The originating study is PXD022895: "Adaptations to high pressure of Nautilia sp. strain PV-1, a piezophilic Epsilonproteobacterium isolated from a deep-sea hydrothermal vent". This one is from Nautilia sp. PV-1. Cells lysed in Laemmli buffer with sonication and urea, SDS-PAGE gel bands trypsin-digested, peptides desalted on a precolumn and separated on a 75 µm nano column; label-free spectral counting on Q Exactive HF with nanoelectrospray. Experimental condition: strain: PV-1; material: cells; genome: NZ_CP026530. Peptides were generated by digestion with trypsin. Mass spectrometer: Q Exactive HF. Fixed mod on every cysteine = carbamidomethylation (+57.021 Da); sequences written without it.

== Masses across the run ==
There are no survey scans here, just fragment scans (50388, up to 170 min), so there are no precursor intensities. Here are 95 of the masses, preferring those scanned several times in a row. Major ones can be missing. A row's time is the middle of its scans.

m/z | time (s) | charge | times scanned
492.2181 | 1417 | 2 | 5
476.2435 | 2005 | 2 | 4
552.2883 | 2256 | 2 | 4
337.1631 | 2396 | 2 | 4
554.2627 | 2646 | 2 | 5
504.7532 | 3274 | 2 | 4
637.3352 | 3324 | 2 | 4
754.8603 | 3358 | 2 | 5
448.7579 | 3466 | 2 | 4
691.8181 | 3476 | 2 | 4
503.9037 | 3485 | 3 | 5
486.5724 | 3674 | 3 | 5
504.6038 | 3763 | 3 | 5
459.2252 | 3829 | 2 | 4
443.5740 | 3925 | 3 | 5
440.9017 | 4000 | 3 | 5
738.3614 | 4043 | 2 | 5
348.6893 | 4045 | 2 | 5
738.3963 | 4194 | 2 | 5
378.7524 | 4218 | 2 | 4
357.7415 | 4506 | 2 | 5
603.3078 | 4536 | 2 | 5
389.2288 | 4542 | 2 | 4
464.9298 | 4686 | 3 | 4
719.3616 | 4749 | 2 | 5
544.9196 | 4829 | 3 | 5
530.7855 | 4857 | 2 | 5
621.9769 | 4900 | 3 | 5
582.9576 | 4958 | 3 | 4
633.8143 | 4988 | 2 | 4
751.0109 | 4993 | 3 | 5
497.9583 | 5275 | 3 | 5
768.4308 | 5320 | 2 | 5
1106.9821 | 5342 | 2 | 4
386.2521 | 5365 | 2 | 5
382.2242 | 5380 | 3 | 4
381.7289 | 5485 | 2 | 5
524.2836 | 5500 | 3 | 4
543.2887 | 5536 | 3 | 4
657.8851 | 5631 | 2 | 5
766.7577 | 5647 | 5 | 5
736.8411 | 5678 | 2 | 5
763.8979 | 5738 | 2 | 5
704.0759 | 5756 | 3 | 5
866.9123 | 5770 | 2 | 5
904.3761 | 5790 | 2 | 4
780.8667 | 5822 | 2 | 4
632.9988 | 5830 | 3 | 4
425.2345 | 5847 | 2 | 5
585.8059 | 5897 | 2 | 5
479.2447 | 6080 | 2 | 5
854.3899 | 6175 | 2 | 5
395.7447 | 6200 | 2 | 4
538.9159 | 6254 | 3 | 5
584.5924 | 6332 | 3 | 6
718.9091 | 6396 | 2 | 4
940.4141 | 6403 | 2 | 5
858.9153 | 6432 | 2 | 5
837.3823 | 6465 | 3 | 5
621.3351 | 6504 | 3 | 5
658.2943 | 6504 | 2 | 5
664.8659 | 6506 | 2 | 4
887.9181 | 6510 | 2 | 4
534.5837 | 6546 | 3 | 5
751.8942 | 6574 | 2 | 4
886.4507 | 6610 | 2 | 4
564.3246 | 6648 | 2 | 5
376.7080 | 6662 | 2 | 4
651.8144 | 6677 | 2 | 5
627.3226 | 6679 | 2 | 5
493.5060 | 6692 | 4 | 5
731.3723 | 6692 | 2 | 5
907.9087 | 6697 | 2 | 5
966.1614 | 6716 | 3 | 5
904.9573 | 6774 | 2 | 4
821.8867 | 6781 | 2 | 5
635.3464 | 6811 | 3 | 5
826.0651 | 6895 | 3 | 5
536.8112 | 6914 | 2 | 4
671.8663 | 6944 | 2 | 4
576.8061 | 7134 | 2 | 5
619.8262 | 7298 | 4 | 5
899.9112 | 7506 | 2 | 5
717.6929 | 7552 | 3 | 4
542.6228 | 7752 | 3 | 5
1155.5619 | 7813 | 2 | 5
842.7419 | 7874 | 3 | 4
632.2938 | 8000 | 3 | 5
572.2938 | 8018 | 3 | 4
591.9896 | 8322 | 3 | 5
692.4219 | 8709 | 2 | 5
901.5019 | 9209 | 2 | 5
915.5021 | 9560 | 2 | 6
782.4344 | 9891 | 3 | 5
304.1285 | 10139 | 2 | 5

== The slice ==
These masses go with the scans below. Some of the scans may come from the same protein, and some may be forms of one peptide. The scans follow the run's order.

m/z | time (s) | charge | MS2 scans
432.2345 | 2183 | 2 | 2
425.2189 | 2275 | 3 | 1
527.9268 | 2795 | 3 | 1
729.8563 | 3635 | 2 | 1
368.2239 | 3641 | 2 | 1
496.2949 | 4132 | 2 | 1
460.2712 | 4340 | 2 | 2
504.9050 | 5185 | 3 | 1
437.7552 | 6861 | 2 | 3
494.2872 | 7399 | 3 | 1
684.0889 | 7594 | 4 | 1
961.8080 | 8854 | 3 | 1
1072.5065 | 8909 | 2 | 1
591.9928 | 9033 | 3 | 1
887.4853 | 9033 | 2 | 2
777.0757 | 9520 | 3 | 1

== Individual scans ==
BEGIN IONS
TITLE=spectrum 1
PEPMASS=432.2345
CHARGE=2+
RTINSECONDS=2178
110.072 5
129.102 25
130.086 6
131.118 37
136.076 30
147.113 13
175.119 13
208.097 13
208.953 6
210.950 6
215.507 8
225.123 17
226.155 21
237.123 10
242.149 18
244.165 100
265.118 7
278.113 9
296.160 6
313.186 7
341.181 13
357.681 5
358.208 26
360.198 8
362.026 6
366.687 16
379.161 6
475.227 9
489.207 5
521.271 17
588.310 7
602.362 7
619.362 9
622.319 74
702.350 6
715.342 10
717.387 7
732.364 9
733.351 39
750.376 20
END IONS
Rank 1: LQTYNPK (prob. 0.99)
What each peak is: 129.102 is y(1)-18, 130.086 is y(1)-17, 136.076 is immonium Y, 147.113 is y(1), 225.123 is b(2)-17, 226.155 is y(2)-18, 237.123 is int TY-28, 242.149 is b(2), 244.165 is y(2), 265.118 is int TY, 278.113 is int YN, 341.181 is y(3)-17, 358.208 is y(3), 366.687 is y(6)-18^2, 379.161 is int TYN, 521.271 is y(4), 622.319 is y(5), 732.364 is y(6)-18, 733.351 is y(6)-17, 750.376 is y(6)

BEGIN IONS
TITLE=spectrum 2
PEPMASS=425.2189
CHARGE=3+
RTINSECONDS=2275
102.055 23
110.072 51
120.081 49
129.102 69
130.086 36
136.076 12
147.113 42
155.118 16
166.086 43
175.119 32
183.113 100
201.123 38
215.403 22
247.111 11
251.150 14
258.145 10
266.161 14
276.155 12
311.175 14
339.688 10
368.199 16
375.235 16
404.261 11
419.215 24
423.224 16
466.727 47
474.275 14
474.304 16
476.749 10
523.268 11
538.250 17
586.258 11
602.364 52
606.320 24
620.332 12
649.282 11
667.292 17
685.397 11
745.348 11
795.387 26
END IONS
Rank 1: EVIHKEDFEK (prob. 0.99)
What each peak is: 102.055 is a(1), 110.072 is immonium H, 120.081 is immonium F, 129.102 is y(1)-18, 130.086 is y(1)-17, 147.113 is y(1), 201.123 is a(2), 251.150 is int IH, 258.145 is y(2)-18, 266.161 is int HK, 276.155 is y(2), 419.215 is precursor-18^3, 423.224 is y(3), 466.727 is y(7)^2, 523.268 is y(8)^2, 538.250 is y(4), 649.282 is y(5)-18, 667.292 is y(5), 795.387 is y(6)

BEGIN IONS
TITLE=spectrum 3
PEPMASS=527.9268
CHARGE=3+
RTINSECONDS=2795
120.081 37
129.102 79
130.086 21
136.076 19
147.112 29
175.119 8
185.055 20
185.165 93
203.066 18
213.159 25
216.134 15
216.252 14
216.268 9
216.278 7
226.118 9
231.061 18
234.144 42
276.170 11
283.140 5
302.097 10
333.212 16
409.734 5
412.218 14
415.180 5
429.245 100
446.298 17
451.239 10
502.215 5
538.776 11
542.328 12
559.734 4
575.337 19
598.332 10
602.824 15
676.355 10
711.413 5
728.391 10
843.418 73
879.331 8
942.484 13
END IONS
Rank 1: DDFKEEDKEIVSK (prob. 0.99)
What each peak is: 120.081 is immonium F, 129.102 is y(1)-18, 130.086 is y(1)-17, 147.112 is y(1), 203.066 is a(2), 216.134 is y(2)-18, 231.061 is b(2), 234.144 is y(2), 333.212 is y(3), 409.734 is y(7)^2, 446.298 is y(4), 451.239 is y(11)^3, 502.215 is int KEED, 538.776 is y(9)^2, 559.734 is b(9)-18^2, 575.337 is y(5), 602.824 is y(10)^2, 676.355 is y(11)^2, 879.331 is b(7)

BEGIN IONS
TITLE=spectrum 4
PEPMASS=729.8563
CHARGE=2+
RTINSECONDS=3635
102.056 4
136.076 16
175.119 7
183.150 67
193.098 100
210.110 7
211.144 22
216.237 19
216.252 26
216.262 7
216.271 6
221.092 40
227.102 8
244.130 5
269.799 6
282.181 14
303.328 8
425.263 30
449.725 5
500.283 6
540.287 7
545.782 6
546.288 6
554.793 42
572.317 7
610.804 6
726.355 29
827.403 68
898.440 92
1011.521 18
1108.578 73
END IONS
Rank 1: unidentified

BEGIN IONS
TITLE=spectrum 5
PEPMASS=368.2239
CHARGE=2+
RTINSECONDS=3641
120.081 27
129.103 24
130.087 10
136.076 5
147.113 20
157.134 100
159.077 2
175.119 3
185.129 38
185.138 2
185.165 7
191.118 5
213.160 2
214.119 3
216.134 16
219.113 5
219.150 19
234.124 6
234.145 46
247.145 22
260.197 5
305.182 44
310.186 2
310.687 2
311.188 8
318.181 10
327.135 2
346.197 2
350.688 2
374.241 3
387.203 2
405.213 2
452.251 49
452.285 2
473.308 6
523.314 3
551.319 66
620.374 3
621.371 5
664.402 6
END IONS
Rank 1: ALVFASK (prob. 0.98)
What each peak is: 120.081 is immonium F, 129.103 is y(1)-18, 130.087 is y(1)-17, 147.113 is y(1), 157.134 is a(2), 159.077 is int AS, 185.129 is b(2), 185.165 is int LV-28, 191.118 is int FA-28, 213.160 is int LV, 216.134 is y(2)-18, 219.113 is int FA, 219.150 is int VF-28, 234.145 is y(2), 247.145 is int VF, 305.182 is y(3), 318.181 is int VFA, 405.213 is int VFAS, 452.251 is y(4), 551.319 is y(5), 664.402 is y(6)

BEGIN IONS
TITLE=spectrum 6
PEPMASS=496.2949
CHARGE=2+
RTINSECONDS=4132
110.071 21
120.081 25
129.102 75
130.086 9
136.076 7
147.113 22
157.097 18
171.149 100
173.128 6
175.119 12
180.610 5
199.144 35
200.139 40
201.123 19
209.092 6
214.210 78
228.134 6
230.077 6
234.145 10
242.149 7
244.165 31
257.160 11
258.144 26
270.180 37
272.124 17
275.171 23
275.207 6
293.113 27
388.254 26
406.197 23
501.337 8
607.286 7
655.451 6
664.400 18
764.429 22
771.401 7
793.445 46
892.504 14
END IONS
Rank 1: VVEYIIQK (prob. 0.99)
What each peak is: 129.102 is y(1)-18, 130.086 is y(1)-17, 136.076 is immonium Y, 147.113 is y(1), 171.149 is a(2), 199.144 is b(2), 257.160 is y(2)-18, 258.144 is y(2)-17, 275.171 is y(2), 388.254 is y(3), 406.197 is int EYI, 501.337 is y(4), 664.400 is y(5), 793.445 is y(6), 892.504 is y(7)

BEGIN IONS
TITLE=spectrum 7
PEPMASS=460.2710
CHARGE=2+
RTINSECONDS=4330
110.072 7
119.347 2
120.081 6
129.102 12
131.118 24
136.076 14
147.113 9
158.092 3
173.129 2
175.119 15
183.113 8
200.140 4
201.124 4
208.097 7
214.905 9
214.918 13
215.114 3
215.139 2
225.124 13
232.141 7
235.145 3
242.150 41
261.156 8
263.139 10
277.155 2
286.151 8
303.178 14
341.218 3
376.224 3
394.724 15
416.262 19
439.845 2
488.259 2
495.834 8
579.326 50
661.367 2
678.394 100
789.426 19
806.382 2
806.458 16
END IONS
Rank 1: IQVYLAGR (prob. 0.99)
What each peak is: 136.076 is immonium Y, 158.092 is y(1)-17, 175.119 is y(1), 215.114 is y(2)-17, 225.124 is b(2)-17, 232.141 is y(2), 235.145 is int VY-28, 242.150 is b(2), 263.139 is int VY, 277.155 is int YL, 286.151 is y(3)-17, 303.178 is y(3), 341.218 is b(3), 376.224 is int VYL, 416.262 is y(4), 579.326 is y(5), 661.367 is y(6)-17, 678.394 is y(6), 789.426 is y(7)-17, 806.458 is y(7)

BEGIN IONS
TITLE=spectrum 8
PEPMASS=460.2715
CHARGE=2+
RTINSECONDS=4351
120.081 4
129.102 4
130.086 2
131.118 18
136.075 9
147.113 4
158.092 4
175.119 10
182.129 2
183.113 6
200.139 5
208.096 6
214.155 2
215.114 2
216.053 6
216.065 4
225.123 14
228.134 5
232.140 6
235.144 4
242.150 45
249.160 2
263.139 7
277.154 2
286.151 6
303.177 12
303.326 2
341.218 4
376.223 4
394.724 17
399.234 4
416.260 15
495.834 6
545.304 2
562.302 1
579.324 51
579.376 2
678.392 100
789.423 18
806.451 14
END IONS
Same precursor as scan 7 and at about the same time. The peaks in common include scan 7's b(3), y(1), y(2), y(3), y(4), y(5), y(6) and y(7).
Rank 1: IQVYLAGR (prob. 0.99)
What each peak is: 136.075 is immonium Y, 158.092 is y(1)-17, 175.119 is y(1), 200.139 is int QV-28, 214.155 is a(2), 215.114 is y(2)-17, 225.123 is b(2)-17, 228.134 is int QV, 232.140 is y(2), 235.144 is int VY-28, 242.150 is b(2), 249.160 is int YL-28, 263.139 is int VY, 277.154 is int YL, 286.151 is y(3)-17, 303.177 is y(3), 341.218 is b(3), 376.223 is int VYL, 399.234 is y(4)-17, 416.260 is y(4), 562.302 is y(5)-17, 579.324 is y(5), 678.392 is y(6), 789.423 is y(7)-17, 806.451 is y(7)

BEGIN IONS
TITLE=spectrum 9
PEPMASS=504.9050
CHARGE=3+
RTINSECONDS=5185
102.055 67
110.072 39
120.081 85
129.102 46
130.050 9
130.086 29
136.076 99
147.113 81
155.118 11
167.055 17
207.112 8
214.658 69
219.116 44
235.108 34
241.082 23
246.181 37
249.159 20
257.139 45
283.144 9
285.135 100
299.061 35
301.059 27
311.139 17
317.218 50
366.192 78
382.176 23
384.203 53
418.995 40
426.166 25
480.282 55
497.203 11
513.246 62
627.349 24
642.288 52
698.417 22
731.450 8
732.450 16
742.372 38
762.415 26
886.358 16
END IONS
Rank 1: HFVEEEDFYAVK (prob. 0.99)
What each peak is: 102.055 is immonium E, 110.072 is immonium H, 120.081 is immonium F, 129.102 is y(1)-18, 130.086 is y(1)-17, 136.076 is immonium Y, 147.113 is y(1), 207.112 is int YA-28, 235.108 is int YA, 246.181 is y(2), 257.139 is a(2), 283.144 is int FY-28, 285.135 is b(2), 311.139 is int FY, 317.218 is y(3), 366.192 is b(3)-18, 382.176 is int FYA, 384.203 is b(3), 426.166 is int DFY, 480.282 is y(4), 497.203 is int DFYA, 513.246 is b(4), 627.349 is y(5), 642.288 is b(5), 742.372 is y(6), 886.358 is b(7)

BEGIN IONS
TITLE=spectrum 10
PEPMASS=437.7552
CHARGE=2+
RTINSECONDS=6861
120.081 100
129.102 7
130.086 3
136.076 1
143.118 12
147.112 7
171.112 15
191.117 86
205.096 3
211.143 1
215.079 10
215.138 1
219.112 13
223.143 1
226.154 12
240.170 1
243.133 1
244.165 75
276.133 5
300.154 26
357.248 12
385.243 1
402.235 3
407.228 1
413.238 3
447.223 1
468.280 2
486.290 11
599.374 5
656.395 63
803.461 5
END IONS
Rank 1: AFGIELPK (prob. 0.99)
What each peak is: 120.081 is immonium F, 129.102 is y(1)-18, 130.086 is y(1)-17, 143.118 is int GI-28, 147.112 is y(1), 171.112 is int GI, 191.117 is a(2), 205.096 is int FG, 211.143 is int LP, 215.138 is int IE-28, 219.112 is b(2), 226.154 is y(2)-18, 243.133 is int IE, 244.165 is y(2), 276.133 is b(3), 300.154 is int GIE, 357.248 is y(3), 402.235 is y(7)^2, 413.238 is int GIEL, 447.223 is int FGIE, 468.280 is y(4)-18, 486.290 is y(4), 599.374 is y(5), 656.395 is y(6), 803.461 is y(7)

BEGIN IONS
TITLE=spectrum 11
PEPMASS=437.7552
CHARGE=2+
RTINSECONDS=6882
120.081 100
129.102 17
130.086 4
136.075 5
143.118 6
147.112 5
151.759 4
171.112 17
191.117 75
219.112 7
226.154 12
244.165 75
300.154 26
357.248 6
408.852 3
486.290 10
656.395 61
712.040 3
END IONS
The same precursor as scan 10 and at about the same time. Recurring here: scan 10's b(2), y(1), y(2), y(3), y(4) and y(6).
Rank 1: AFGIELPK (prob. 0.99)
What each peak is: 120.081 is immonium F, 129.102 is y(1)-18, 130.086 is y(1)-17, 143.118 is int GI-28, 147.112 is y(1), 171.112 is int GI, 191.117 is a(2), 219.112 is b(2), 226.154 is y(2)-18, 244.165 is y(2), 300.154 is int GIE, 357.248 is y(3), 486.290 is y(4), 656.395 is y(6)

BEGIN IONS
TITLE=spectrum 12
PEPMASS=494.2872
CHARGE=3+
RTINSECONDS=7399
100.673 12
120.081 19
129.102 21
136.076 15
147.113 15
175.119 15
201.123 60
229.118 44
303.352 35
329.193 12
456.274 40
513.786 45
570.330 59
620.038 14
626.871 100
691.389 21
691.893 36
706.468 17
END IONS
Rank 1: VELLDEALLRPGR (prob. 0.99)
What each peak is: 175.119 is y(1), 201.123 is a(2), 229.118 is b(2), 329.193 is y(3), 456.274 is y(8)^2, 513.786 is y(9)^2, 570.330 is y(10)^2, 626.871 is y(11)^2, 691.389 is y(12)^2

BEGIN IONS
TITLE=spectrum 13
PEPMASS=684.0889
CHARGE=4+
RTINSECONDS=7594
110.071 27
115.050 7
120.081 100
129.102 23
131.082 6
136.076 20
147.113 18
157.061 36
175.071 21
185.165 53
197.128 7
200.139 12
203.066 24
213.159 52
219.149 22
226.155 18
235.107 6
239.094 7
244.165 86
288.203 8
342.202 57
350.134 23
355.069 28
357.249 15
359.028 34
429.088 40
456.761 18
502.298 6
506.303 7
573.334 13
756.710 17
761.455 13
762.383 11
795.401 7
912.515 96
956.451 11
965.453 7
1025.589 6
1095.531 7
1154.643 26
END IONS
Rank 1: SDFVENTHYYHTDIHLASFVLPK (prob. 0.90)
What each peak is: 110.071 is immonium H, 120.081 is immonium F, 129.102 is y(1)-18, 136.076 is immonium Y, 147.113 is y(1), 175.071 is a(2), 203.066 is b(2), 226.155 is y(2)-18, 244.165 is y(2), 350.134 is b(3), 357.249 is y(3), 506.303 is y(9)^2, 761.455 is y(7), 762.383 is y(19)^3, 795.401 is y(20)^3

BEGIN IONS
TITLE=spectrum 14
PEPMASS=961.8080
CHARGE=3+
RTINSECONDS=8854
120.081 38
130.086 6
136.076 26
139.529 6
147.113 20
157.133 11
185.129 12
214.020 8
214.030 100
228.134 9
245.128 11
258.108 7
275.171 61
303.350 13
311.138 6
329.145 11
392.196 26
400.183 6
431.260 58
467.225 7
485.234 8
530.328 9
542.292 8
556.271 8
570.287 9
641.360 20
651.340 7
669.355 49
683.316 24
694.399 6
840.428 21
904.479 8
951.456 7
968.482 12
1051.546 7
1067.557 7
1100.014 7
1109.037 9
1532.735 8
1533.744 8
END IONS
Rank 1: ALAGEAGVPFFYQSGSSFVQM[+15.9949]YVGVGAK (prob. 0.90)
What each peak is: 120.081 is immonium F, 130.086 is y(1)-17, 136.076 is immonium Y, 147.113 is y(1), 157.133 is a(2), 185.129 is b(2), 228.134 is int VQ, 245.128 is int PF, 258.108 is int AGE, 275.171 is y(3), 311.138 is int FY, 329.145 is int AGEA, 392.196 is int PFF, 431.260 is y(5), 530.328 is y(6), 542.292 is a(7), 570.287 is b(7), 641.360 is a(8), 669.355 is b(8), 683.316 is int PFFYQ, 840.428 is y(8), 951.456 is y(9)-17, 968.482 is y(9), 1067.557 is y(10), 1532.735 is y(15), 1533.744 is y(15) isotope

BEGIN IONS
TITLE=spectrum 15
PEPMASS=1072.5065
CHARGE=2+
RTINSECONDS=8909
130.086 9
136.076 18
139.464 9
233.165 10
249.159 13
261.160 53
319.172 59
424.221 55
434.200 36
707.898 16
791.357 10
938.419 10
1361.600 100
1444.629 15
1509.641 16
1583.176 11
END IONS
Rank 1: LFYIVM[+15.9949]PYYFIEDDGSR (prob. 0.90)
What each peak is: 136.076 is immonium Y, 233.165 is a(2), 261.160 is b(2), 319.172 is y(3), 424.221 is b(3), 434.200 is y(4), 791.357 is y(7), 938.419 is y(8), 1361.600 is y(11), 1444.629 is y(12)-64

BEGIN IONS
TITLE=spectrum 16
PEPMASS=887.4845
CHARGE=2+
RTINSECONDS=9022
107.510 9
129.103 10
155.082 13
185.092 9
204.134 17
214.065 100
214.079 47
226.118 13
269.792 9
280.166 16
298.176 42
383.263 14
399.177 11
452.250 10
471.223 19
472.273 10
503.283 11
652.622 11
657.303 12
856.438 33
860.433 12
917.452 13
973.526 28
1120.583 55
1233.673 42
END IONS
Rank 1: ATAPSIIFIDEIDAIGK (prob. 0.90)
What each peak is: 129.103 is y(1)-18, 155.082 is b(2)-18, 204.134 is y(2), 226.118 is b(3)-18, 280.166 is int PSI-18, 298.176 is int PSI, 503.283 is y(5), 860.433 is y(8), 973.526 is y(9), 1120.583 is y(10), 1233.673 is y(11)

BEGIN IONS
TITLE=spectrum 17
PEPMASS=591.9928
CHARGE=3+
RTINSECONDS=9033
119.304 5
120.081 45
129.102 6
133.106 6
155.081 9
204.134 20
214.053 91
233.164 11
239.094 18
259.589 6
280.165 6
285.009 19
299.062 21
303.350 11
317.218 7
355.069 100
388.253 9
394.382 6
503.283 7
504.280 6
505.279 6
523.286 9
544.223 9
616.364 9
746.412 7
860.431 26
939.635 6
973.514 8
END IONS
Same neutral mass as scan 16, at another charge and at about the same time. Shared peaks include that scan's y(2), y(5), y(8) and y(9).
Rank 1: ATAPSIIFIDEIDAIGK (prob. 0.90)
What each peak is: 120.081 is immonium F, 129.102 is y(1)-18, 155.081 is b(2)-18, 204.134 is y(2), 317.218 is y(3), 388.253 is y(4), 503.283 is y(5), 523.286 is b(6)-18, 616.364 is y(6), 860.431 is y(8), 973.514 is y(9)

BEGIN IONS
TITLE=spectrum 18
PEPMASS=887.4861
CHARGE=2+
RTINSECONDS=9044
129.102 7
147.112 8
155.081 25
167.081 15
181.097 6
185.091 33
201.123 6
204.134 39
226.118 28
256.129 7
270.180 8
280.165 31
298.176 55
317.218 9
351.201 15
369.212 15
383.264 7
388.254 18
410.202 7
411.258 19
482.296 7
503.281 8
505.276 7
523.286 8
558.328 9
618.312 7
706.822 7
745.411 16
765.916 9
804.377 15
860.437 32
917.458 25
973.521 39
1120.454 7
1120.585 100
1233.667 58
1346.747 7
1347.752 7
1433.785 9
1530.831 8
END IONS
The same neutral mass as scan 17, in a different charge state and at about the same time. Recurring here: scan 17's y(2), y(3), y(4), y(5), y(8) and y(9).
Rank 1: ATAPSIIFIDEIDAIGK (prob. 0.99)
What each peak is: 129.102 is y(1)-18, 147.112 is y(1), 155.081 is b(2)-18, 167.081 is int PS-18, 185.091 is int PS, 201.123 is int SI, 204.134 is y(2), 226.118 is b(3)-18, 256.129 is int APS, 280.165 is int PSI-18, 298.176 is int PSI, 317.218 is y(3), 369.212 is int APSI, 388.254 is y(4), 410.202 is b(5)-18, 411.258 is int PSII, 503.281 is y(5), 523.286 is b(6)-18, 558.328 is int PSIIF, 745.411 is y(7), 765.916 is y(14)^2, 860.437 is y(8), 973.521 is y(9), 1120.585 is y(10), 1233.667 is y(11), 1346.747 is y(12), 1347.752 is y(12) isotope, 1433.785 is y(13), 1530.831 is y(14)

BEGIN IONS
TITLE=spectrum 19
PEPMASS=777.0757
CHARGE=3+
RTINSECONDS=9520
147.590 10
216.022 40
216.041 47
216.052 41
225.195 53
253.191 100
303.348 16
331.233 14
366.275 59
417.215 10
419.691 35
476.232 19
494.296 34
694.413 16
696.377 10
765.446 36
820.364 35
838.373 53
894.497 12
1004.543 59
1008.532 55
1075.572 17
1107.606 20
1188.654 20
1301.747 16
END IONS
Rank 1: M[+15.9949]TVGFSGAALASLVNEASIYALK (prob. 0.90)
What each peak is: 331.233 is y(3), 494.296 is y(4), 694.413 is y(6), 765.446 is y(7), 820.364 is b(9)-18, 838.373 is b(9), 894.497 is y(8), 1008.532 is y(9), 1107.606 is y(10)

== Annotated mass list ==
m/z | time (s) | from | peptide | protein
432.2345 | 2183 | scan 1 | LQTYNPK | ATPase EC ATP-dependent Zn protease (B9L9G7)
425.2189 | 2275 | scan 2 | EVIHKEDFEK | ATPase EC ATP-dependent Zn protease (B9L9G7)
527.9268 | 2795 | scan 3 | DDFKEEDKEIVSK | ATPase EC ATP-dependent Zn protease (B9L9G7)
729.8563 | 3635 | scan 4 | unassigned | -
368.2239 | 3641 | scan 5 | ALVFASK | Spermidine synthase (B9L768)
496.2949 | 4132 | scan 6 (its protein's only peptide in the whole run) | VVEYIIQK | 23S rRNA methyltransferase (B9L8D2) (rests on one peptide)
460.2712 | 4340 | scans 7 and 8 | IQVYLAGR | ATPase EC ATP-dependent Zn protease (B9L9G7)
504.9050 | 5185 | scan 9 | HFVEEEDFYAVK | ATPase EC ATP-dependent Zn protease (B9L9G7)
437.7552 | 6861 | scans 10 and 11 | AFGIELPK | ATPase EC ATP-dependent Zn protease (B9L9G7)
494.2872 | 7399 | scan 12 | VELLDEALLRPGR | ATPase EC ATP-dependent Zn protease (B9L9G7)
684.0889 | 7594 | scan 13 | SDFVENTHYYHTDIHLASFVLPK | Spermidine synthase (B9L768)
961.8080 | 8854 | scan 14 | ALAGEAGVPFFYQSGSSFVQM[+15.9949]YVGVGAK | ATPase EC ATP-dependent Zn protease (B9L9G7)
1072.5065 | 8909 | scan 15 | LFYIVM[+15.9949]PYYFIEDDGSR | Spermidine synthase (B9L768)
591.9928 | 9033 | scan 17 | ATAPSIIFIDEIDAIGK | ATPase EC ATP-dependent Zn protease (B9L9G7)
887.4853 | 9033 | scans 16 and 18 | ATAPSIIFIDEIDAIGK | ATPase EC ATP-dependent Zn protease (B9L9G7)
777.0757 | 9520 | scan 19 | M[+15.9949]TVGFSGAALASLVNEASIYALK | ATPase EC ATP-dependent Zn protease (B9L9G7)

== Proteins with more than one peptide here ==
- Scans 1, 2, 3, 7, 8, 9, 10, 11, 12, 14, 16, 17, 18 and 19: 10 peptides of ATPase EC ATP-dependent Zn protease (NAMH_0872, B9L9G7, Nautilia profundicola). These scans cover residues 123-130, 148-175, 186-202, 241-253, 291-313, 317-328, 338-344, 375-387, 394-401 and 479-488 of its 494 residues.
- Scans 5, 13 and 15: 3 peptides of Spermidine synthase (NAMH_0034, B9L768, Nautilia profundicola). These scans cover residues 95-111, 113-119 and 132-154 of its 166 residues.